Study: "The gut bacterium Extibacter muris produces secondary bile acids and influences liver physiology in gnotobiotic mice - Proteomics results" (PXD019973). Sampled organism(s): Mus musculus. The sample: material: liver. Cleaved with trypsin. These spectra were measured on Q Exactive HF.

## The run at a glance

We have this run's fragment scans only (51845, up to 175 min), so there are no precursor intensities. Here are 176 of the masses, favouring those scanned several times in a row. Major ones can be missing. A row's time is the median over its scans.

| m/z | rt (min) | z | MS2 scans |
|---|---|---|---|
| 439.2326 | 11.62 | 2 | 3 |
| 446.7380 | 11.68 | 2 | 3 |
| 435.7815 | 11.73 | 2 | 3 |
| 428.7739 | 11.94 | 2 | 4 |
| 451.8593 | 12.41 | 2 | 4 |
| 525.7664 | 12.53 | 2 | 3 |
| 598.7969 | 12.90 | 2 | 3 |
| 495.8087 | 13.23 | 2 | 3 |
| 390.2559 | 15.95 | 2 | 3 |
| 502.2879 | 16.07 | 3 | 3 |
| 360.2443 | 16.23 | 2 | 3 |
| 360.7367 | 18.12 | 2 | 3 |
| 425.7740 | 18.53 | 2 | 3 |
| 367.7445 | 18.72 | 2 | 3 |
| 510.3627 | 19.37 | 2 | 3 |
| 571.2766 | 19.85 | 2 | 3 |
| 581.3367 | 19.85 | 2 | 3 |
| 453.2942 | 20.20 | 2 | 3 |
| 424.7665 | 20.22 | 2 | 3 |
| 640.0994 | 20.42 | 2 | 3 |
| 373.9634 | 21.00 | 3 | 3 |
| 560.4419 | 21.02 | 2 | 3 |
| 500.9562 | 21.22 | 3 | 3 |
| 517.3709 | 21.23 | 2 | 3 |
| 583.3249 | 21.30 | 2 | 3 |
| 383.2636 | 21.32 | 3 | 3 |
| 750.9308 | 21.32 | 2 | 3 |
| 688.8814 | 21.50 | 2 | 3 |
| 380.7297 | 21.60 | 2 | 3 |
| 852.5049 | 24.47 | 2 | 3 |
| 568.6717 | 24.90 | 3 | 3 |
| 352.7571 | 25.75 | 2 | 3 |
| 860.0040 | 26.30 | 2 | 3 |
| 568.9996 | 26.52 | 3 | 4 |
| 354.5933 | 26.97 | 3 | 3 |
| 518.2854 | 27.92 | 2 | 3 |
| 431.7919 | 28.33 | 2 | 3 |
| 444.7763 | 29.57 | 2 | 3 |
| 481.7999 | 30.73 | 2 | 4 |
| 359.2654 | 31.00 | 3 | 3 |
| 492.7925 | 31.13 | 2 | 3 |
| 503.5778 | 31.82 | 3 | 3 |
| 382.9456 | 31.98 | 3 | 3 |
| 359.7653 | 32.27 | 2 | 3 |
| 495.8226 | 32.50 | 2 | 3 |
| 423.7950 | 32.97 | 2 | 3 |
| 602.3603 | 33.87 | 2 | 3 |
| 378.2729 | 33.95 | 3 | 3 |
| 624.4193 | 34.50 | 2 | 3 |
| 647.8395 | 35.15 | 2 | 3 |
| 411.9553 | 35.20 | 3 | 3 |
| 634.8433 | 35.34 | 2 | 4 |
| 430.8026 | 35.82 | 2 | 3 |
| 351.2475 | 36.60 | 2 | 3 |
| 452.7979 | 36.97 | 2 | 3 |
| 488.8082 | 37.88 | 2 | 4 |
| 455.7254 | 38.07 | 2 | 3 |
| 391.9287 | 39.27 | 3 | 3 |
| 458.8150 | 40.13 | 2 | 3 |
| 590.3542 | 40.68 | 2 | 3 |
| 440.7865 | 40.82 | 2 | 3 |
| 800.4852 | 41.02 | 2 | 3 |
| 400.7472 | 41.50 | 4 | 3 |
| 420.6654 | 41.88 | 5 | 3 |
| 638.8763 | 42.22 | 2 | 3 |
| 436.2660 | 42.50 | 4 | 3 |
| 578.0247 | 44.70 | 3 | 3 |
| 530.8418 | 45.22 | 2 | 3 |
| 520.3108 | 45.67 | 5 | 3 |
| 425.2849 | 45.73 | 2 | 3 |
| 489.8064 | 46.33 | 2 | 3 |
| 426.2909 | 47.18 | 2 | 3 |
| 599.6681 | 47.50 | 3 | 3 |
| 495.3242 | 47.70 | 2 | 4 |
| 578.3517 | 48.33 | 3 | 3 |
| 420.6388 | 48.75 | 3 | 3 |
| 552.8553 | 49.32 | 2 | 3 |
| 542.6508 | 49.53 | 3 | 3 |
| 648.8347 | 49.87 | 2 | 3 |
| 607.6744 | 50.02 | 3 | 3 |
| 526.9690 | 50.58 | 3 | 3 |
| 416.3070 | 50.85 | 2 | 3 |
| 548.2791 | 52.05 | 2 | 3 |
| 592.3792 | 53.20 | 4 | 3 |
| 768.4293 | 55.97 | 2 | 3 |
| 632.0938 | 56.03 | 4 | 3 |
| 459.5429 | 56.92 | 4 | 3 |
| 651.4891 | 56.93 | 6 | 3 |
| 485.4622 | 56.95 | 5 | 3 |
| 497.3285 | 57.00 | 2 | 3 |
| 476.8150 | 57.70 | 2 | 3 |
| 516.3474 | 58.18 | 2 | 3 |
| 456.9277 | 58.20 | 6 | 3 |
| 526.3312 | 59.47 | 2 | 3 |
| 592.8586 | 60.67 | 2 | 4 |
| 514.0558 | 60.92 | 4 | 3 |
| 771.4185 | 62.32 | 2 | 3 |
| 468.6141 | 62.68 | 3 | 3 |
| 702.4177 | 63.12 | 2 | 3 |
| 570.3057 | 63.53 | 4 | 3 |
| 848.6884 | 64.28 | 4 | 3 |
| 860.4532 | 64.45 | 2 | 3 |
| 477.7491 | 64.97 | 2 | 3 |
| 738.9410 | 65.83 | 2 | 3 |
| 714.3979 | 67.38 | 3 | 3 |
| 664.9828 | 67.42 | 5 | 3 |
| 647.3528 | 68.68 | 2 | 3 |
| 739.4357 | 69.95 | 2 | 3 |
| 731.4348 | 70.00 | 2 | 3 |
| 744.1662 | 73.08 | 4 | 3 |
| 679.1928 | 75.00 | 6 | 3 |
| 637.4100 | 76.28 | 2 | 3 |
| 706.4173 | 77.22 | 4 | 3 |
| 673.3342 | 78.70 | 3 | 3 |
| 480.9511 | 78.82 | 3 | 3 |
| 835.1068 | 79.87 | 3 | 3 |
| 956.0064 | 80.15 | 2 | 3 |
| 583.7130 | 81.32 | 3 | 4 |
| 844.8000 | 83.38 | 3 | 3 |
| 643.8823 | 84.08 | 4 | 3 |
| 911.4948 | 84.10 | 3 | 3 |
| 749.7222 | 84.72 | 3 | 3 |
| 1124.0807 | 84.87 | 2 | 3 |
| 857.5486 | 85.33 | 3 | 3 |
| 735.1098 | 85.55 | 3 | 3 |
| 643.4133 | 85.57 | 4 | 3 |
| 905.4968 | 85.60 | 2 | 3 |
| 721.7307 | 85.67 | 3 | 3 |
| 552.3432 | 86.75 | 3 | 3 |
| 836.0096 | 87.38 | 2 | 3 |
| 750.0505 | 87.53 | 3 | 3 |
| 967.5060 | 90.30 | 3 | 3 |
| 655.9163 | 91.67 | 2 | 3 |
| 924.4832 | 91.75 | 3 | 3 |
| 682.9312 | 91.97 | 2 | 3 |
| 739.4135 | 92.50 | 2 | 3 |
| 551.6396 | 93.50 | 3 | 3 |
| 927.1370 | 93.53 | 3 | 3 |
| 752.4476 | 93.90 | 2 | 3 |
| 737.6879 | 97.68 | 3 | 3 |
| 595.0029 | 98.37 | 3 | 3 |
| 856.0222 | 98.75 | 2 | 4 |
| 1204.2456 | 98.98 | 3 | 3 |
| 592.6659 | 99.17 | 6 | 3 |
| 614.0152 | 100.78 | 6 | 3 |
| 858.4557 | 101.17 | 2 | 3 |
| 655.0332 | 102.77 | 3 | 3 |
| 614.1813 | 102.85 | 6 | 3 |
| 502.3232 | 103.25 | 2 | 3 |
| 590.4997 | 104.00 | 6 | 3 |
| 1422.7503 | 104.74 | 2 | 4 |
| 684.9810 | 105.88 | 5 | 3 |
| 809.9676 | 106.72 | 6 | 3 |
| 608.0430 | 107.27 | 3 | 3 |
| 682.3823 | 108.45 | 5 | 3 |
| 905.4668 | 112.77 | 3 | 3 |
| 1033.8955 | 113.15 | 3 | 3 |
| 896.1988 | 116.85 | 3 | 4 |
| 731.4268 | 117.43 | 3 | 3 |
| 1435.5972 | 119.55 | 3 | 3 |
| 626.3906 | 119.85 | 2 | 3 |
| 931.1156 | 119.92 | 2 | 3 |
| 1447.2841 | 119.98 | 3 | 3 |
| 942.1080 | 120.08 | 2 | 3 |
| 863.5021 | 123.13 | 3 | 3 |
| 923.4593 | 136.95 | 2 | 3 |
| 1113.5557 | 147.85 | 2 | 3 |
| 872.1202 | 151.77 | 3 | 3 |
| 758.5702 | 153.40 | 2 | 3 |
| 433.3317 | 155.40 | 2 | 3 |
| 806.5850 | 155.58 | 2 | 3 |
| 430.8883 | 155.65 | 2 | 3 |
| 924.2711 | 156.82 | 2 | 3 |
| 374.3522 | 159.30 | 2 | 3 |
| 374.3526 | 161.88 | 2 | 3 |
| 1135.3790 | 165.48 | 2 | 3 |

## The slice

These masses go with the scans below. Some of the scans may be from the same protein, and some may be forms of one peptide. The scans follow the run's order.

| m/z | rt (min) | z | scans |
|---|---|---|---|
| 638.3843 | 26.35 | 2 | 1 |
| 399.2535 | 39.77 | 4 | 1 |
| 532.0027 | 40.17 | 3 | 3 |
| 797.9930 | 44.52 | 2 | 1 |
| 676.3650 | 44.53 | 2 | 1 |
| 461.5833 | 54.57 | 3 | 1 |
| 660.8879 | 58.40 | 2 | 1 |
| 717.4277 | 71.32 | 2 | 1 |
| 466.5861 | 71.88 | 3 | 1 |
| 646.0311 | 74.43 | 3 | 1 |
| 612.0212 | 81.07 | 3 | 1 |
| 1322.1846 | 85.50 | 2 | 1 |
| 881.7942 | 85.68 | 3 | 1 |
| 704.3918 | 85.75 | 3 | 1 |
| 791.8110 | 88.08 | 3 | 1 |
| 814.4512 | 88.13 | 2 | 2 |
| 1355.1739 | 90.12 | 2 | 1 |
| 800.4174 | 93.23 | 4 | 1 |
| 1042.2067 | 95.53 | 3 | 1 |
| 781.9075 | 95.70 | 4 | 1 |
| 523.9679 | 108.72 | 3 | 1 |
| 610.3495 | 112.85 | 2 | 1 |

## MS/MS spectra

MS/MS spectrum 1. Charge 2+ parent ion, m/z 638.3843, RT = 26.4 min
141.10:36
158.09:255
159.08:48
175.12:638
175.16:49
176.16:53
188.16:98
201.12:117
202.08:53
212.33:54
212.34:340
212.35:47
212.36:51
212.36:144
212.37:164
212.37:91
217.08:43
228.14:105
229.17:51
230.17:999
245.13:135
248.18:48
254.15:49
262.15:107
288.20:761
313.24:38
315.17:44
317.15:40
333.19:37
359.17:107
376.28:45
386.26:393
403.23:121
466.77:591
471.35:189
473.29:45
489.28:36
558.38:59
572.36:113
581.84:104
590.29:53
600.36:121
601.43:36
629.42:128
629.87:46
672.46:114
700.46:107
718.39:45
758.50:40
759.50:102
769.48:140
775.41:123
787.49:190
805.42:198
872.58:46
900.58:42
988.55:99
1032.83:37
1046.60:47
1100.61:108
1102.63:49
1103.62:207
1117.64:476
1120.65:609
Fragment matches:
175.12 → y1 +R
262.15 → y2 +S
489.28 → y4 +LN
718.39 → y7 +AAS
805.42 → y8 +S
581.84 → y9^2+ +K(tmt)
471.35 → b2 +LK(tmt)
558.38 → b3 +S
629.42 → b4 +A
700.46 → b5 +A
787.49 → b6 +S
900.58 → b7 +L
158.09 → y1-NH3
245.13 → y2-NH3
359.17 → y3-NH3
769.48 → b6-H2O
601.43 → a4
672.46 → a5
759.50 → a6
872.58 → a7
629.87 → precursor-NH3^2+
315.17 → internal SLN
317.15 → internal SAAS
230.17 → whole tag
Proposed peptide: LK(tmt)SAASLNSR (prob. 0.99)

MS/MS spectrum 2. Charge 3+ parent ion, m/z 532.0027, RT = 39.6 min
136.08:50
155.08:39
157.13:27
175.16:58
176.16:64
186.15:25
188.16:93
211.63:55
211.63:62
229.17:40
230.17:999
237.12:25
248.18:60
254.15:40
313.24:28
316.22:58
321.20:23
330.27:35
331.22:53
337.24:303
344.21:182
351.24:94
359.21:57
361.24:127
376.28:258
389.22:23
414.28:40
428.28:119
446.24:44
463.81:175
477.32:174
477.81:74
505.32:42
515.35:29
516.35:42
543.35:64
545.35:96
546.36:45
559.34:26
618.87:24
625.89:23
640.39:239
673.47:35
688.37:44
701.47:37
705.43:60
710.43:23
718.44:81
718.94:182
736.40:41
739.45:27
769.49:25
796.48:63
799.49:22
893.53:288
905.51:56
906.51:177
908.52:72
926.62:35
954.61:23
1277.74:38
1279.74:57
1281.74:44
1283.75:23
Fragment matches:
376.28 → y1 +K(tmt)
477.32 → y2 +T
640.39 → y3 +Y
739.45 → y4 +V
796.48 → y5 +G
893.53 → y6 +P
625.89 → y7^2+ +K(tmt)
344.21 → b1 +(tmt)-N
701.47 → b2 +K(tmt)
351.24 → b2^2+
428.28 → b4^2+ +PG
954.61 → b5 +V
477.81 → b5^2+
559.34 → b6^2+ +Y
316.22 → a1
673.47 → a2
926.62 → a5
254.15 → internal PGV
136.08 → imm Y
230.17 → whole tag
Proposed peptide: (tmt)-NK(tmt)PGVYTK(tmt) (prob. 0.99)

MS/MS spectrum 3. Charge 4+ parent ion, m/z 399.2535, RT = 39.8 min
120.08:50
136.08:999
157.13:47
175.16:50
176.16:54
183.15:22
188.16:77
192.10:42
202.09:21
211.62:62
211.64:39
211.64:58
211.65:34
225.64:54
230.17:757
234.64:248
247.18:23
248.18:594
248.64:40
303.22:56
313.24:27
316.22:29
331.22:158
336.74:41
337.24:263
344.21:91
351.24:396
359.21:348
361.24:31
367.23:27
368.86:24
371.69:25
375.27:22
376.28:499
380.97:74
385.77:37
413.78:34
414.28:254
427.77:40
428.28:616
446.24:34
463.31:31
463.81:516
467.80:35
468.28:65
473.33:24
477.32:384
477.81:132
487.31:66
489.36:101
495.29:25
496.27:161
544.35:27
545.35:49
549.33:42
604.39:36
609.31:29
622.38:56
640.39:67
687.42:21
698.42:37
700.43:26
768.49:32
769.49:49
Same neutral mass as scan 2, at another charge and at about the same time. The peaks in common include that scan's b1, b2^2+, b4^2+, b5^2+, y1, y2 and y3.
Fragment matches:
376.28 → y1 +K(tmt)
477.32 → y2 +T
640.39 → y3 +Y
344.21 → b1 +(tmt)-N
351.24 → b2^2+ +K(tmt)
428.28 → b4^2+ +PG
477.81 → b5^2+ +V
622.38 → y3-H2O
316.22 → a1
136.08 → imm Y
230.17 → whole tag
Proposed peptide: (tmt)-NK(tmt)PGVYTK(tmt) (prob. 0.99)

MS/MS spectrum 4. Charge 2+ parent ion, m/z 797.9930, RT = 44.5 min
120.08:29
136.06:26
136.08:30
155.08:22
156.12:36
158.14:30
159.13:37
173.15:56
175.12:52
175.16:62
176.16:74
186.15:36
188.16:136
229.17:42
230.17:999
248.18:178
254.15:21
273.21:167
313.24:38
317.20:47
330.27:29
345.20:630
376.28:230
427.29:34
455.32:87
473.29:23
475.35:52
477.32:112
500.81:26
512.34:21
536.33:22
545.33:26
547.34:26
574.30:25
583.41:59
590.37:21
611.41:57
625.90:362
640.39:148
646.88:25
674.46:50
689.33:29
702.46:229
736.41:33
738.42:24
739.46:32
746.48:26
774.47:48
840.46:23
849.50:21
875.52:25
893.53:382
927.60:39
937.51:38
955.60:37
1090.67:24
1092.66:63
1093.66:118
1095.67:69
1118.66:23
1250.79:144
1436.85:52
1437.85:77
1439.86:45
Compared with scan 2, the neutral mass is about 0.99 Da heavier. Shared peaks include that scan's y1, y2, y3, y4, y6 and y7^2+. Moved by the same mass: scan 2's b1 to 345.20, b2 to 702.46, b5 to 955.60.
Fragment matches:
376.28 → y1 +K(tmt)
477.32 → y2 +T
640.39 → y3 +Y
739.46 → y4 +V
893.53 → y6 +PG
1250.79 → y7 +K(tmt)
625.90 → y7^2+
345.20 → b1 +(tmt)-N(deam)
702.46 → b2 +K(tmt)
955.60 → b5 +PGV
1118.66 → b6 +Y
875.52 → y6-H2O
317.20 → a1
674.46 → a2
927.60 → a5
1090.67 → a6
155.08 → internal PG
254.15 → internal PGV
455.32 → internal K(tmt)P
512.34 → internal K(tmt)PG
611.41 → internal K(tmt)PGV
136.08 → imm Y
230.17 → whole tag
Proposed peptide: (tmt)-N(deam)K(tmt)PGVYTK(tmt) (prob. 0.99)

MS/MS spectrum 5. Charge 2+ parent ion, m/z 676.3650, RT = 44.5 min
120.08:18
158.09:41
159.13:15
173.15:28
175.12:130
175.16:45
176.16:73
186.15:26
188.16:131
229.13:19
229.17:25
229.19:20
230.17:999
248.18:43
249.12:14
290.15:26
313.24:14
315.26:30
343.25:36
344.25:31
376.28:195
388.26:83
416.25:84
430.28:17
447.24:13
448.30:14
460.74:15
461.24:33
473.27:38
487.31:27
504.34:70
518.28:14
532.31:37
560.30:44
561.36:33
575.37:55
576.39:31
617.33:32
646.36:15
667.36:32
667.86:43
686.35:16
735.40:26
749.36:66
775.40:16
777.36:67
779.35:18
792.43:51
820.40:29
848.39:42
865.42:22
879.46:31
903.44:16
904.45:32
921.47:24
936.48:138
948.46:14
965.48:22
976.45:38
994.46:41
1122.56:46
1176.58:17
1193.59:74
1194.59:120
Fragment matches:
376.28 → y1 +K(tmt)
504.34 → y2 +Q
575.37 → y3 +A
735.40 → y4 +C(cam)
792.43 → y5 +G
879.46 → y6 +S
936.48 → y7 +G
416.25 → b1 +(tmt)-W
473.27 → b2 +G
560.30 → b3 +S
617.33 → b4 +G
777.36 → b5 +C(cam)
848.39 → b6 +A
976.45 → b7 +Q
487.31 → y2-NH3
775.40 → y5-NH3
388.26 → a1
532.31 → a3
749.36 → a5
820.40 → a6
948.46 → a7
667.36 → precursor-H2O^2+
230.17 → whole tag
667.86 → precursor-H2O^2+ M+1
Proposed peptide: (tmt)-WGSGC(cam)AQK(tmt) (prob. 0.99)

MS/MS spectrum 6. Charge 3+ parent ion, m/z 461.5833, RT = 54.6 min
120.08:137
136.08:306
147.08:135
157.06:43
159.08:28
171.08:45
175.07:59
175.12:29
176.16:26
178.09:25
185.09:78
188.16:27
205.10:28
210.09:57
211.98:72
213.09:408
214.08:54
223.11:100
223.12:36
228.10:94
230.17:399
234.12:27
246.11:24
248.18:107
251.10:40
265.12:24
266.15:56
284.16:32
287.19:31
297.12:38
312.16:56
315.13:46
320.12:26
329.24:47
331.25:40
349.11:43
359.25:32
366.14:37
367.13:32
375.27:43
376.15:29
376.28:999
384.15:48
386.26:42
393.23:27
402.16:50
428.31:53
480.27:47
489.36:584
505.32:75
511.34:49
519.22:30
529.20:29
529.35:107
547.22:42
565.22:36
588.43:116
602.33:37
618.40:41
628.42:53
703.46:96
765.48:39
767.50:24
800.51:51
Fragment matches:
376.28 → y1 +K(tmt)
489.36 → y2 +L
588.43 → y3 +V
703.46 → y4 +D
800.51 → y5 +P
175.07 → b2 +SS
359.25 → y1-NH3
157.06 → b2-H2O
214.08 → b3-H2O
315.13 → b4-H2O
402.16 → b5-H2O
565.22 → b6-H2O
147.08 → a2
159.08 → internal GT
185.09 → internal PD-CO
213.09 → internal PD
223.11 → internal SY-CO
228.10 → internal SGT-H2O
246.11 → internal SGT
251.10 → internal SY
312.16 → internal PDV
376.15 → internal YPD
136.08 → imm Y
230.17 → whole tag
Proposed peptide: SSGTSYPDVLK(tmt) (prob. 0.99)

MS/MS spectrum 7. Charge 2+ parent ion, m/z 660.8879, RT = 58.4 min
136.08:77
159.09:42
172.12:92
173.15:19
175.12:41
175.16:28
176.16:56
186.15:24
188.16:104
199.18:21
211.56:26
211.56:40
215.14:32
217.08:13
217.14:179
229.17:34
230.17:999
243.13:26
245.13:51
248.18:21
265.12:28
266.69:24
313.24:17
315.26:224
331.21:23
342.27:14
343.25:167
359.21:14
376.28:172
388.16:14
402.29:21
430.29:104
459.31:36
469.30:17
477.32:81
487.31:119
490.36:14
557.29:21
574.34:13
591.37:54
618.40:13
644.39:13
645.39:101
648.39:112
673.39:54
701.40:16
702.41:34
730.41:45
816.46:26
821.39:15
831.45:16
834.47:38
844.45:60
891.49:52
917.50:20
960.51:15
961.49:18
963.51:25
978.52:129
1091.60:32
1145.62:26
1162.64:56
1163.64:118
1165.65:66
Fragment matches:
376.28 → y1 +K(tmt)
477.32 → y2 +T
591.37 → y3 +N
648.39 → y4 +G
834.47 → y5 +W
891.49 → y6 +G
978.52 → y7 +S
343.25 → b1 +(tmt)-I
430.29 → b2 +S
487.31 → b3 +G
673.39 → b4 +W
730.41 → b5 +G
844.45 → b6 +N
574.34 → y3-NH3
816.46 → y5-H2O
960.51 → y7-H2O
961.49 → y7-NH3
469.30 → b3-H2O
315.26 → a1
402.29 → a2
459.31 → a3
645.39 → a4
388.16 → internal SGWG
159.09 → imm W
230.17 → whole tag
Proposed peptide: (tmt)-ISGWGNTK(tmt) (prob. 0.99)

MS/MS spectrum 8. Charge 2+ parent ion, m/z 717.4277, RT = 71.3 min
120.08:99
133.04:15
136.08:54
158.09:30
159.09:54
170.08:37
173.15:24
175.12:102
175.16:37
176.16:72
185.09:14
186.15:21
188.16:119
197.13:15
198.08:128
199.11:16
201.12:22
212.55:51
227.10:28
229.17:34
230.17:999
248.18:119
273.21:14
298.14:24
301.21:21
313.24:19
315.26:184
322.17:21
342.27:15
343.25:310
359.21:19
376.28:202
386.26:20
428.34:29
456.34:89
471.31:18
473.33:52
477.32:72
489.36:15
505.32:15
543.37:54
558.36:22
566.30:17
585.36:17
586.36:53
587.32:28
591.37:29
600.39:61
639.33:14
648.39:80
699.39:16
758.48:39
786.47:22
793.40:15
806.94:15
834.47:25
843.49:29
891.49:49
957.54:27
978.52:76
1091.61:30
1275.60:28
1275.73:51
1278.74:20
Against scan 7, the neutral mass is about 113.08 Da heavier. The peaks in common include scan 7's b1, y1, y2, y3, y4, y5, y6 and y7. Moved by the same mass: scan 7's b2 to 543.37 (b3 here), b3 to 600.39 (b4 here), b4 to 786.47 (b5 here), b5 to 843.49 (b6 here), b6 to 957.54 (b7 here).
Fragment matches:
376.28 → y1 +K(tmt)
477.32 → y2 +T
591.37 → y3 +N
648.39 → y4 +G
834.47 → y5 +W
891.49 → y6 +G
978.52 → y7 +S
1091.61 → y8 +I
343.25 → b1 +(tmt)-L
456.34 → b2 +I
543.37 → b3 +S
600.39 → b4 +G
786.47 → b5 +W
843.49 → b6 +G
957.54 → b7 +N
315.26 → a1
428.34 → a2
758.48 → a5
159.09 → imm W
230.17 → whole tag
Proposed peptide: (tmt)-LISGWGNTK(tmt) (prob. 0.99)

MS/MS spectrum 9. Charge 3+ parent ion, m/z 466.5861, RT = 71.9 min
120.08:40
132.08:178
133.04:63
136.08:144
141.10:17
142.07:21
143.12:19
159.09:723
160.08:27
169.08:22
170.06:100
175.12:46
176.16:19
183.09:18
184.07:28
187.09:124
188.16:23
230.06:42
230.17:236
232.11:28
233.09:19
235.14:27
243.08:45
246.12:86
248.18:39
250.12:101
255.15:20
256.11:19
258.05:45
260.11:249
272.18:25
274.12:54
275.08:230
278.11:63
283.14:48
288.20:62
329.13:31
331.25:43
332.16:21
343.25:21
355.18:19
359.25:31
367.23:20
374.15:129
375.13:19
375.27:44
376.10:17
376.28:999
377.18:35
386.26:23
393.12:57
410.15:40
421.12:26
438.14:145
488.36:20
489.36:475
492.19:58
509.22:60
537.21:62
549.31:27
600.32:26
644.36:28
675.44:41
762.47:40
Fragment matches:
376.28 → y1 +K(tmt)
489.36 → y2 +I
675.44 → y3 +W
762.47 → y4 +S
260.11 → b2 +VC(cam)
374.15 → b3 +N
537.21 → b4 +Y
359.25 → y1-NH3
232.11 → a2
509.22 → a4
246.12 → internal SW-CO
250.12 → internal NY-CO
256.11 → internal SW-H2O
274.12 → internal SW
275.08 → internal C(cam)N
278.11 → internal NY
377.18 → internal NYV
438.14 → internal C(cam)NY
133.04 → imm C(cam)
136.08 → imm Y
159.09 → imm W
230.17 → whole tag
Proposed peptide: VC(cam)NYVSWIK(tmt) (prob. 0.99)

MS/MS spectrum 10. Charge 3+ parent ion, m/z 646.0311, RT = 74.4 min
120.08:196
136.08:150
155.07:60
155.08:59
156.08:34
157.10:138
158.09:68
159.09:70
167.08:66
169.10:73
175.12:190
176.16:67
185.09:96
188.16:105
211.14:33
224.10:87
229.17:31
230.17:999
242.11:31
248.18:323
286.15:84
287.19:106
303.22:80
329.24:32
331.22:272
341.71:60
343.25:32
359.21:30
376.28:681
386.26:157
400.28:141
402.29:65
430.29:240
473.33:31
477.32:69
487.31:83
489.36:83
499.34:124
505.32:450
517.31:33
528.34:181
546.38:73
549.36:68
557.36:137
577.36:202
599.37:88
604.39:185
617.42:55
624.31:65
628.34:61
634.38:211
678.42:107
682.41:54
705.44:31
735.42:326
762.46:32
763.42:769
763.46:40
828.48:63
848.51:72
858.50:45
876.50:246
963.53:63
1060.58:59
Fragment matches:
376.28 → y1 +K(tmt)
505.32 → y2 +E
604.39 → y3 +V
705.44 → y4 +T
762.46 → y5 +G
963.53 → y8 +SGG
331.22 → b1 +(tmt)-T
430.29 → b2 +V
577.36 → b3 +F
634.38 → b4 +G
763.42 → b5 +E
876.50 → b6 +L
1060.58 → b8 +PS
487.31 → y2-H2O
858.50 → b6-H2O
303.22 → a1
402.29 → a2
549.36 → a3
735.42 → a5
848.51 → a6
157.10 → internal PS-CO
167.08 → internal PS-H2O
185.09 → internal PS
211.14 → internal LP
224.10 → internal PSG-H2O
242.11 → internal PSG
120.08 → imm F
230.17 → whole tag
Proposed peptide: (tmt)-TVFGELPSGGGTVEK(tmt) (prob. 0.99)

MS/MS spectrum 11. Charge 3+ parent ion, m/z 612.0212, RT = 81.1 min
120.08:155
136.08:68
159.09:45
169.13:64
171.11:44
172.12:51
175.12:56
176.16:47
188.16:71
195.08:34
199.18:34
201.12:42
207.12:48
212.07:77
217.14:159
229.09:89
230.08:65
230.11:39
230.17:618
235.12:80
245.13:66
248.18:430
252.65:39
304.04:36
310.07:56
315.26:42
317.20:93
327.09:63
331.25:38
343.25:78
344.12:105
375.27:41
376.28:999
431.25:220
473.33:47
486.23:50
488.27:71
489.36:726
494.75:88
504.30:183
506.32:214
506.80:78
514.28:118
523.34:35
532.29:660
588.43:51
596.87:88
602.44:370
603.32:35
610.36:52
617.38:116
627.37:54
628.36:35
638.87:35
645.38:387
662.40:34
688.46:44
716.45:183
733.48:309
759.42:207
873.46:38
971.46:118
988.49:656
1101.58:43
Fragment matches:
376.28 → y1 +K(tmt)
489.36 → y2 +I
602.44 → y3 +L
733.48 → y4 +M
317.20 → b1 +(tmt)-S
431.25 → b2 +N
532.29 → b3 +T
645.38 → b4 +L
759.42 → b5 +N
873.46 → b6 +N
988.49 → b7 +D
1101.58 → b8 +I
716.45 → y4-NH3
514.28 → b3-H2O
627.37 → b4-H2O
628.36 → b4-NH3
971.46 → b7-NH3
504.30 → a3
617.38 → a4
217.14 → internal IM-CO
229.09 → internal NN
230.08 → internal ND
245.13 → internal IM
344.12 → internal NND
230.17 → whole tag
Proposed peptide: (tmt)-SNTLNNDIMLIK(tmt) (prob. 0.99)

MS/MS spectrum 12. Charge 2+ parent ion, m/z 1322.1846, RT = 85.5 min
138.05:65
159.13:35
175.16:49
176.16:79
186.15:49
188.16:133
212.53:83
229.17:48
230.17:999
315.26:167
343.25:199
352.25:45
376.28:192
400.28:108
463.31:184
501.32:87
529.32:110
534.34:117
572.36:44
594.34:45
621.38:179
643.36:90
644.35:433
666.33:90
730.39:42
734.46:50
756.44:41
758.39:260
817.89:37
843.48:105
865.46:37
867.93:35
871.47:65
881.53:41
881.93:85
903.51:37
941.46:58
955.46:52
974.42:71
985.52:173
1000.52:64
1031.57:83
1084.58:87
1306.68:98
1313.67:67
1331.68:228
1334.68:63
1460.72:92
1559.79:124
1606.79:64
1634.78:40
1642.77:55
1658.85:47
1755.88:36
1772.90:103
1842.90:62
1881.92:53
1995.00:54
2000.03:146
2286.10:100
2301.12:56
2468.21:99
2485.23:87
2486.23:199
Fragment matches:
376.28 → y1 +K(tmt)
463.31 → y2 +S
534.34 → y3 +A
621.38 → y4 +S
734.46 → y5 +I
881.53 → y6 +F
1331.68 → y10
1460.72 → y11 +E
1559.79 → y12 +V
1658.85 → y13 +V
1772.90 → y14 +N
2000.03 → y16 +NI
1000.52 → y16^2+
2301.12 → y19 +GED
343.25 → b1 +(tmt)-L
400.28 → b2 +G
529.32 → b3 +E
644.35 → b4 +D
758.39 → b5 +N
871.47 → b6 +I
985.52 → b7 +N
1084.58 → b8 +V
1634.78 → b13
1755.88 → y14-NH3
315.26 → a1
501.32 → a3
730.39 → a5
843.48 → a6
1606.79 → a13
1313.67 → precursor-NH3^2+
230.17 → whole tag
Proposed peptide: (tmt)-LGEDNINVVEGNEQFISASK(tmt) and a sodium ion in place of a proton (+21.982 Da), position not fixed by the fragments (prob. 0.90)

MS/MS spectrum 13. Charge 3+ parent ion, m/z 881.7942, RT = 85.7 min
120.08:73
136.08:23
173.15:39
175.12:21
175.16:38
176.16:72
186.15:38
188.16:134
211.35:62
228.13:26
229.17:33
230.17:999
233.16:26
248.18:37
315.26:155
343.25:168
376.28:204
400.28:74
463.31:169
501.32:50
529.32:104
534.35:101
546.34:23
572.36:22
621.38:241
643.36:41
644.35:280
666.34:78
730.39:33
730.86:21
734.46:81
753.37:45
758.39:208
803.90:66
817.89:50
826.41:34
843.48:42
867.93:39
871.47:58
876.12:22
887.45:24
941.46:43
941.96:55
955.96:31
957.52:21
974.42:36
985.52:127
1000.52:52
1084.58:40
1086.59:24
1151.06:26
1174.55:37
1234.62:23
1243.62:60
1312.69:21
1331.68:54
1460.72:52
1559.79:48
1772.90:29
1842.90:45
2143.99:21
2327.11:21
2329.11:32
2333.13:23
Fragment matches: none
Proposed peptide: not identified

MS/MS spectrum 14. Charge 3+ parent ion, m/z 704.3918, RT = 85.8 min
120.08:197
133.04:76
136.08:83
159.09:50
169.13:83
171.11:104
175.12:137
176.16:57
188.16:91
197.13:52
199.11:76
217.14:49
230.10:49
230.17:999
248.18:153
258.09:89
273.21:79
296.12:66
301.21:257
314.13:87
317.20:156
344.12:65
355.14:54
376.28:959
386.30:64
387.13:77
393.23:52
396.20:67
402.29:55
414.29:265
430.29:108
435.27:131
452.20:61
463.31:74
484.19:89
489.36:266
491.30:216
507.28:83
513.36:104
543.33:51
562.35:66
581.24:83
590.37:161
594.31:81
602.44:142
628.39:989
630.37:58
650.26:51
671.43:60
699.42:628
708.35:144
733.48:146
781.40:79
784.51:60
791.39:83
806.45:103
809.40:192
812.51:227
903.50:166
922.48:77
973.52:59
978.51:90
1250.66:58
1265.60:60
Compared with scan 11, the neutral mass is about 277.11 Da heavier. Recurring here: scan 11's y1, y2, y3 and y4. Moved by the same mass: scan 11's b1 to 594.31 (b3 here), b2 to 708.35 (b4 here), b3 to 809.40 (b5 here), b4 to 922.48 (b6 here), b7 to 1265.60 (b9 here).
Fragment matches:
376.28 → y1 +K(tmt)
489.36 → y2 +I
602.44 → y3 +L
733.48 → y4 +M
393.23 → b1 +(tmt)-Y
507.28 → b2 +N
594.31 → b3 +S
708.35 → b4 +N
809.40 → b5 +T
922.48 → b6 +L
1265.60 → b9 +NND
791.39 → b5-H2O
781.40 → a5
344.12 → internal NND
136.08 → imm Y
230.17 → whole tag
Proposed peptide: (tmt)-YNSNTLNNDIMLIK(tmt) (prob. 0.99)

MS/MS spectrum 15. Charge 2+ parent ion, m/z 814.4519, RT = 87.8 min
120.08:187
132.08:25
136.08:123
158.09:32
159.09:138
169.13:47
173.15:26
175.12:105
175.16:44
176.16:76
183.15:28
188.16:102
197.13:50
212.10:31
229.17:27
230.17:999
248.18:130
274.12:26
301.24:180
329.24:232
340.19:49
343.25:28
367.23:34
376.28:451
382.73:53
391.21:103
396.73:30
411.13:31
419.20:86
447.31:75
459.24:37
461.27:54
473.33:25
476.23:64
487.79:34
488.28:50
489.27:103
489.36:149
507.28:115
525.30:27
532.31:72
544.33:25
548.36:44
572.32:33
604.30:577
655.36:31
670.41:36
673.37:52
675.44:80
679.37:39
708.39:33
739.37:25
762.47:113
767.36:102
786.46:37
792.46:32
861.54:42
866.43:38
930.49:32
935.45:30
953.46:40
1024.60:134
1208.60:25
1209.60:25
Against scan 9, this peptide measures about 230.15 Da heavier. Shared peaks include that scan's y1, y2, y3 and y4. Moved by the same mass: scan 9's b3 to 604.30, b4 to 767.36.
Fragment matches:
376.28 → y1 +K(tmt)
489.36 → y2 +I
675.44 → y3 +W
762.47 → y4 +S
861.54 → y5 +V
1024.60 → y6 +Y
329.24 → b1 +(tmt)-V
489.27 → b2 +C(cam)
604.30 → b3 +N(deam)
767.36 → b4 +Y
866.43 → b5 +V
953.46 → b6 +S
935.45 → b6-H2O
301.24 → a1
461.27 → a2
739.37 → a4
274.12 → internal SW
136.08 → imm Y
159.09 → imm W
230.17 → whole tag
Proposed peptide: (tmt)-VC(cam)N(deam)YVSWIK(tmt) (prob. 0.99)

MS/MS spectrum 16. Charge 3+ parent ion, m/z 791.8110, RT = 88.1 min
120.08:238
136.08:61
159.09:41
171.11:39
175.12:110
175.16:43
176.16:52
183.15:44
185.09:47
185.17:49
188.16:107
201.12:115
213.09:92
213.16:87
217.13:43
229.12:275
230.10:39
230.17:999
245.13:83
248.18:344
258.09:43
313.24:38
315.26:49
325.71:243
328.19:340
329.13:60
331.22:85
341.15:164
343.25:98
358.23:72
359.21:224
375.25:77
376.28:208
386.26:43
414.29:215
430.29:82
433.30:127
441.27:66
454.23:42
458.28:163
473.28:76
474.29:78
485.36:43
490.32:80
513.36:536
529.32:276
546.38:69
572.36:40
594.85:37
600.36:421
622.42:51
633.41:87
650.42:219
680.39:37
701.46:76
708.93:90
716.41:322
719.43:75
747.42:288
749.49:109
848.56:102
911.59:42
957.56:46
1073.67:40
Fragment matches:
376.28 → y1 +K(tmt)
490.32 → y2 +N
716.41 → y4 +PE
1073.67 → y5 +K(tmt)
708.93 → y8^2+ +PFV
359.21 → b1 +(tmt)-E
458.28 → b2 +V
529.32 → b3 +A
600.36 → b4 +A
747.42 → b5 +F
957.56 → b7 +PL
331.22 → a1
430.29 → a2
572.36 → a4
719.43 → a5
341.15 → internal PEN
701.46 → internal PFVK(tmt)
911.59 → internal PLPFVK(tmt)
120.08 → imm F
230.17 → whole tag
Proposed peptide: (tmt)-EVAAFPLPFVK(tmt)PENK(tmt) (prob. 0.99)

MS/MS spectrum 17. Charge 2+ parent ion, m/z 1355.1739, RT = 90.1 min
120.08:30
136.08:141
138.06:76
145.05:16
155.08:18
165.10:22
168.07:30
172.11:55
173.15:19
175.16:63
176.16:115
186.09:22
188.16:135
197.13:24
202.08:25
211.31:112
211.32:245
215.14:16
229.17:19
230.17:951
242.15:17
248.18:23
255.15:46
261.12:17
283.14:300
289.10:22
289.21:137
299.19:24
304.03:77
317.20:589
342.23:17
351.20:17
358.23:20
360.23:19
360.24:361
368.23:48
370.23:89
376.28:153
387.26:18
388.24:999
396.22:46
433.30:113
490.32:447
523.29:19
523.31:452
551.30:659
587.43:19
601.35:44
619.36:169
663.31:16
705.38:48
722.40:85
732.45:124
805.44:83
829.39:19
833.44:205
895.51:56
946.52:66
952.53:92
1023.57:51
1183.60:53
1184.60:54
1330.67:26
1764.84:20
Fragment matches:
376.28 → y1 +K(tmt)
433.30 → y2 +G
490.32 → y3 +G
619.36 → y4 +E
732.45 → y5 +L
895.51 → y6 +Y
952.53 → y7 +G
1023.57 → y8 +A
1183.60 → y9 +C(cam)
1330.67 → y10 +F
317.20 → b1 +(tmt)-S
388.24 → b2 +A
551.30 → b3 +Y
705.38 → b5 +PG
833.44 → b6 +Q
946.52 → b7 +I
601.35 → y4-H2O
370.23 → b2-H2O
289.21 → a1
360.24 → a2
523.31 → a3
805.44 → a6
155.08 → internal PG
186.09 → internal GQ
197.13 → internal IT-H2O
202.08 → internal SN
215.14 → internal IT
242.15 → internal QI
261.12 → internal YP
283.14 → internal PGQ
289.10 → internal C(cam)AG
396.22 → internal PGQI
120.08 → imm F
136.08 → imm Y
230.17 → whole tag
1184.60 → y9 M+1
Proposed peptide: (tmt)-SAYPGQITSNMFC(cam)AGYLEGGK(tmt) (prob. 0.99)

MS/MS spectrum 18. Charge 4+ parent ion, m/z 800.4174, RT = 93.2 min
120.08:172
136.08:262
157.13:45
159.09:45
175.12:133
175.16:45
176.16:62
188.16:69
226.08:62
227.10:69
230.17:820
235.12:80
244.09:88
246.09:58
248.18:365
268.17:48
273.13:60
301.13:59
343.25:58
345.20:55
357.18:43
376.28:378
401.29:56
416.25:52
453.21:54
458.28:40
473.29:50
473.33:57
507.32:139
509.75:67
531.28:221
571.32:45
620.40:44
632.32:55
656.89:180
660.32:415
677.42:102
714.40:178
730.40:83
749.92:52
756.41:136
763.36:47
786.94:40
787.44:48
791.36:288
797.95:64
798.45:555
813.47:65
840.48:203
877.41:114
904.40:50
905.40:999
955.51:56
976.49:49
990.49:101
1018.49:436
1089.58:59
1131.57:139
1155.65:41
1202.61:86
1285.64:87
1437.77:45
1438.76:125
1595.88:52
Fragment matches:
376.28 → y1 +K(tmt)
507.32 → y2 +M
620.40 → y3 +L
677.42 → y4 +G
840.48 → y5 +Y
955.51 → y6 +D
656.89 → y7^2+ +K(tmt)
714.40 → y8^2+ +D
749.92 → y9^2+ +A
1595.88 → y10 +P
798.45 → y10^2+
416.25 → b1 +(tmt)-W
531.28 → b2 +D
660.32 → b3 +E
791.36 → b4 +M
905.40 → b5 +N
1018.49 → b6 +I
1131.57 → b7 +L
1202.61 → b8 +A
1285.64 → b9-H2O
632.32 → a3
763.36 → a4
877.41 → a5
990.49 → a6
235.12 → internal HP
246.09 → internal MN
273.13 → internal YH-CO
301.13 → internal YH
473.29 → internal DK(tmt)
756.41 → internal PADK(tmt)D
136.08 → imm Y
159.09 → imm W
230.17 → whole tag
Proposed peptide: (tmt)-WDEMNILATYHPADK(tmt)DYGLMK(tmt) (prob. 0.99)

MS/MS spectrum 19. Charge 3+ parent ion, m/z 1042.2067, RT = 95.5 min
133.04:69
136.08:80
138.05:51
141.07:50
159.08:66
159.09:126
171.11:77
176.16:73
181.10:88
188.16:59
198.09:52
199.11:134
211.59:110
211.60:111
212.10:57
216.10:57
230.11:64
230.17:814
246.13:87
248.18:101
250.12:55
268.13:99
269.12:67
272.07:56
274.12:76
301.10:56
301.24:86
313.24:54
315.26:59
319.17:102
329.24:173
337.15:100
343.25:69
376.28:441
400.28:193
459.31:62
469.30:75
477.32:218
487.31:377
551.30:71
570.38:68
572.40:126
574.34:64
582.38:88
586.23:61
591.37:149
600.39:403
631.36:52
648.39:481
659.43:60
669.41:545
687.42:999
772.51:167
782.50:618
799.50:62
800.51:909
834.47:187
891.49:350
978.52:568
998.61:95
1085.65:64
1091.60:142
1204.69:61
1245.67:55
Against scan 8, the neutral mass is about 1690.76 Da heavier. Recurring here: that scan's y1, y2, y3, y4, y5, y6, y7 and y8.
Fragment matches:
376.28 → y1 +K(tmt)
477.32 → y2 +T
591.37 → y3 +N
648.39 → y4 +G
834.47 → y5 +W
891.49 → y6 +G
978.52 → y7 +S
1091.60 → y8 +I
1204.69 → y9 +L
329.24 → b1 +(tmt)-V
400.28 → b2 +A
487.31 → b3 +S
600.39 → b4 +I
687.42 → b5 +S
800.51 → b6 +L
998.61 → b8 +PT
1085.65 → b9 +S
1245.67 → b10 +C(cam)
574.34 → y3-NH3
631.36 → y4-NH3
469.30 → b3-H2O
582.38 → b4-H2O
669.41 → b5-H2O
782.50 → b6-H2O
301.24 → a1
459.31 → a3
572.40 → a4
659.43 → a5
772.51 → a6
141.07 → internal AS-H2O
159.08 → internal AS
171.11 → internal PT-CO
181.10 → internal PT-H2O
198.09 → internal NT-H2O
199.11 → internal PT
212.10 → internal TQ-H2O
216.10 → internal NT
230.11 → internal TQ
246.13 → internal C(cam)L-CO
274.12 → internal C(cam)L
133.04 → imm C(cam)
159.09 → imm W
230.17 → whole tag
Proposed peptide: (tmt)-VASISLPTSC(cam)ASAGTQC(cam)LISGWGNTK(tmt) (prob. 0.99)

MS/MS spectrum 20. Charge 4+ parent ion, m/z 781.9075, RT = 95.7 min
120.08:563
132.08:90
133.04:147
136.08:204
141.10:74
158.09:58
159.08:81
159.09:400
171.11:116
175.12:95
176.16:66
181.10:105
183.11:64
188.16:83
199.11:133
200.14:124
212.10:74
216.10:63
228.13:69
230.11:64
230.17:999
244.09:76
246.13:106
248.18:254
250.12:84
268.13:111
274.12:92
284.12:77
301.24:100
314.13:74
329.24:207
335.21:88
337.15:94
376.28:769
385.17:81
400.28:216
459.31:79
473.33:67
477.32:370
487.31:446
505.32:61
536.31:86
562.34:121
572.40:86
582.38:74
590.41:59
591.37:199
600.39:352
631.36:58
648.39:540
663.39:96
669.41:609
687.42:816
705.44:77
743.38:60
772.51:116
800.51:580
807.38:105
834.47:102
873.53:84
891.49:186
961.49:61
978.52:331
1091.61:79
Same neutral mass as scan 19, in a different charge state and at about the same time. Shared peaks include scan 19's y1, y2, y3, y4, y5, y6, y7 and y8.
Fragment matches:
376.28 → y1 +K(tmt)
477.32 → y2 +T
591.37 → y3 +N
648.39 → y4 +G
834.47 → y5 +W
891.49 → y6 +G
978.52 → y7 +S
1091.61 → y8 +I
329.24 → b1 +(tmt)-V
400.28 → b2 +A
487.31 → b3 +S
600.39 → b4 +I
687.42 → b5 +S
800.51 → b6 +L
631.36 → y4-NH3
961.49 → y7-NH3
582.38 → b4-H2O
669.41 → b5-H2O
301.24 → a1
459.31 → a3
572.40 → a4
772.51 → a6
159.08 → internal AS
171.11 → internal PT-CO
181.10 → internal PT-H2O
199.11 → internal PT
212.10 → internal TQ-H2O
216.10 → internal NT
230.11 → internal TQ
246.13 → internal C(cam)L-CO
274.12 → internal C(cam)L
133.04 → imm C(cam)
159.09 → imm W
230.17 → whole tag
Proposed peptide: (tmt)-VASISLPTSC(cam)ASAGTQC(cam)LISGWGNTK(tmt) (prob. 0.99)

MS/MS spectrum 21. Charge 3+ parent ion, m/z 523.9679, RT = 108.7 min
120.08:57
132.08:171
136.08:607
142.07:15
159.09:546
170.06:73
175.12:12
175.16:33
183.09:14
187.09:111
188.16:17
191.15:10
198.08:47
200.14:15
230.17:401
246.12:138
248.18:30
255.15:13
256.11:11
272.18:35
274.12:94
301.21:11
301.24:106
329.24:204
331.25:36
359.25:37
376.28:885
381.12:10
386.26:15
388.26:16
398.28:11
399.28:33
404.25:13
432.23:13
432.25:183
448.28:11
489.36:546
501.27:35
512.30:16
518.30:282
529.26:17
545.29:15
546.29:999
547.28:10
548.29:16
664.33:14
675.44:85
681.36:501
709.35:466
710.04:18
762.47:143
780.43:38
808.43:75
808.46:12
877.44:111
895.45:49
Compared with scan 9, the neutral mass is about 172.15 Da heavier. The peaks in common include that scan's y1, y2, y3 and y4. Shifted by that mass: scan 9's b2 to 432.25, b3 to 546.29, b4 to 709.35.
Fragment matches:
376.28 → y1 +K(tmt)
489.36 → y2 +I
675.44 → y3 +W
762.47 → y4 +S
329.24 → b1 +(tmt)-V
432.25 → b2 +C
546.29 → b3 +N
709.35 → b4 +Y
808.43 → b5 +V
895.45 → b6 +S
359.25 → y1-NH3
529.26 → b3-NH3
877.44 → b6-H2O
301.24 → a1
404.25 → a2
681.36 → a4
780.43 → a5
518.30 → precursor-NH3^3+
246.12 → internal SW-CO
256.11 → internal SW-H2O
274.12 → internal SW
381.12 → internal CNY
136.08 → imm Y
159.09 → imm W
230.17 → whole tag
Proposed peptide: (tmt)-VCNYVSWIK(tmt) (prob. 0.99)

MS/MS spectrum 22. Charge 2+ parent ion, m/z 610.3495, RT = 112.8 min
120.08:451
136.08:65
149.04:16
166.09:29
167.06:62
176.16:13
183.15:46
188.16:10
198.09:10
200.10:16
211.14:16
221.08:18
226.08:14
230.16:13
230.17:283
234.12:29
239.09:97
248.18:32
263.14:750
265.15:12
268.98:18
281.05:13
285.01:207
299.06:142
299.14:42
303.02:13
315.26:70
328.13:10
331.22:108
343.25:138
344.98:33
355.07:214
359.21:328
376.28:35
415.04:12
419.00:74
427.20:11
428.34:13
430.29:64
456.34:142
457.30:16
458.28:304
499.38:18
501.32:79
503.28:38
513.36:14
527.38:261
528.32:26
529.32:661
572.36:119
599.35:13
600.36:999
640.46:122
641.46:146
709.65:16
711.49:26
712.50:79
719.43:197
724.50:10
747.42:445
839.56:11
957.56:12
Compared with scan 16, this peptide measures about 1153.73 Da lighter. Recurring here: scan 16's b1, b2, b3, b4, b5 and b7.
Fragment matches:
166.09 → y1 +F
263.14 → y2 +P
359.21 → b1 +(tmt)-E
458.28 → b2 +V
529.32 → b3 +A
600.36 → b4 +A
747.42 → b5 +F
957.56 → b7 +PL
331.22 → a1
430.29 → a2
501.32 → a3
572.36 → a4
719.43 → a5
183.15 → internal PL-CO
211.14 → internal PL
120.08 → imm F
230.17 → whole tag
Proposed peptide: (tmt)-EVAAFPLPF (prob. 0.99)

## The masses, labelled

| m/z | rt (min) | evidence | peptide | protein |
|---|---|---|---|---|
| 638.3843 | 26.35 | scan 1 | LK(tmt)SAASLNSR | PRSS1 of Bos taurus, a contaminant |
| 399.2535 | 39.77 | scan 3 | (tmt)-NK(tmt)PGVYTK(tmt) | PRSS1 of Bos taurus, a contaminant |
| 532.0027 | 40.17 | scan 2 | (tmt)-NK(tmt)PGVYTK(tmt) | PRSS1 of Bos taurus, a contaminant |
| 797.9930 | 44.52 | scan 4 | (tmt)-N(deam)K(tmt)PGVYTK(tmt) | PRSS1 of Bos taurus, a contaminant |
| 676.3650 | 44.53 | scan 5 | (tmt)-WGSGC(cam)AQK(tmt) | PRSS1 of Bos taurus, a contaminant |
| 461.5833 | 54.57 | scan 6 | SSGTSYPDVLK(tmt) | PRSS1 of Bos taurus, a contaminant |
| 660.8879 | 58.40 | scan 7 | (tmt)-ISGWGNTK(tmt) | PRSS1 of Bos taurus, a contaminant |
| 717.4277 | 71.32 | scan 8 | (tmt)-LISGWGNTK(tmt) | PRSS1 of Bos taurus, a contaminant |
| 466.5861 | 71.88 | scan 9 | VC(cam)NYVSWIK(tmt) | PRSS1 of Bos taurus, a contaminant |
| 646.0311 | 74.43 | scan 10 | (tmt)-TVFGELPSGGGTVEK(tmt) | Galm |
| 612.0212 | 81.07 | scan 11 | (tmt)-SNTLNNDIMLIK(tmt) | PRSS1 of Bos taurus, a contaminant |
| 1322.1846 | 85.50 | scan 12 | (tmt)-LGEDNINVVEGNEQFISASK(tmt) with a sodium ion in place of a proton (+21.982 Da); the site is not settled | PRSS1 of Bos taurus, a contaminant |
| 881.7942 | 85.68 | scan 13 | unknown | - |
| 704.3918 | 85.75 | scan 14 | (tmt)-YNSNTLNNDIMLIK(tmt) | PRSS1 of Bos taurus, a contaminant |
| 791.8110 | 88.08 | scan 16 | (tmt)-EVAAFPLPFVK(tmt)PENK(tmt) | Gldc |
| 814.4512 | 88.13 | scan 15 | (tmt)-VC(cam)N(deam)YVSWIK(tmt) | PRSS1 of Bos taurus, a contaminant |
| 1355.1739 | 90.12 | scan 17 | (tmt)-SAYPGQITSNMFC(cam)AGYLEGGK(tmt) | PRSS1 of Bos taurus, a contaminant |
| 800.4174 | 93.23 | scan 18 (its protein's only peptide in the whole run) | (tmt)-WDEMNILATYHPADK(tmt)DYGLMK(tmt) | Ppp1r2 (rests on one peptide) |
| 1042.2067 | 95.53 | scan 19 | (tmt)-VASISLPTSC(cam)ASAGTQC(cam)LISGWGNTK(tmt) | PRSS1 of Bos taurus, a contaminant |
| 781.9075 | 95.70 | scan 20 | (tmt)-VASISLPTSC(cam)ASAGTQC(cam)LISGWGNTK(tmt) | PRSS1 of Bos taurus, a contaminant |
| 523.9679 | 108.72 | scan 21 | (tmt)-VCNYVSWIK(tmt) | PRSS1 of Bos taurus, a contaminant |
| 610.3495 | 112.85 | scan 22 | (tmt)-EVAAFPLPF | Gldc |

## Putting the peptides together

- Scans 1, 2, 3, 4, 5, 6, 7, 8, 9, 11, 12, 14, 15, 17, 19, 20 and 21: 12 peptides of Serine protease 1 (PRSS1, P00760, Bos taurus), a common contaminant. These scans cover residues 73-92, 99-159, 173-193 and 216-240 of its 246 residues.
- Scans 16 and 22: 2 peptides of Glycine dehydrogenase (decarboxylating), mitochondrial (Gldc, Q91W43). These scans cover residues 972-986 of its 1025 residues.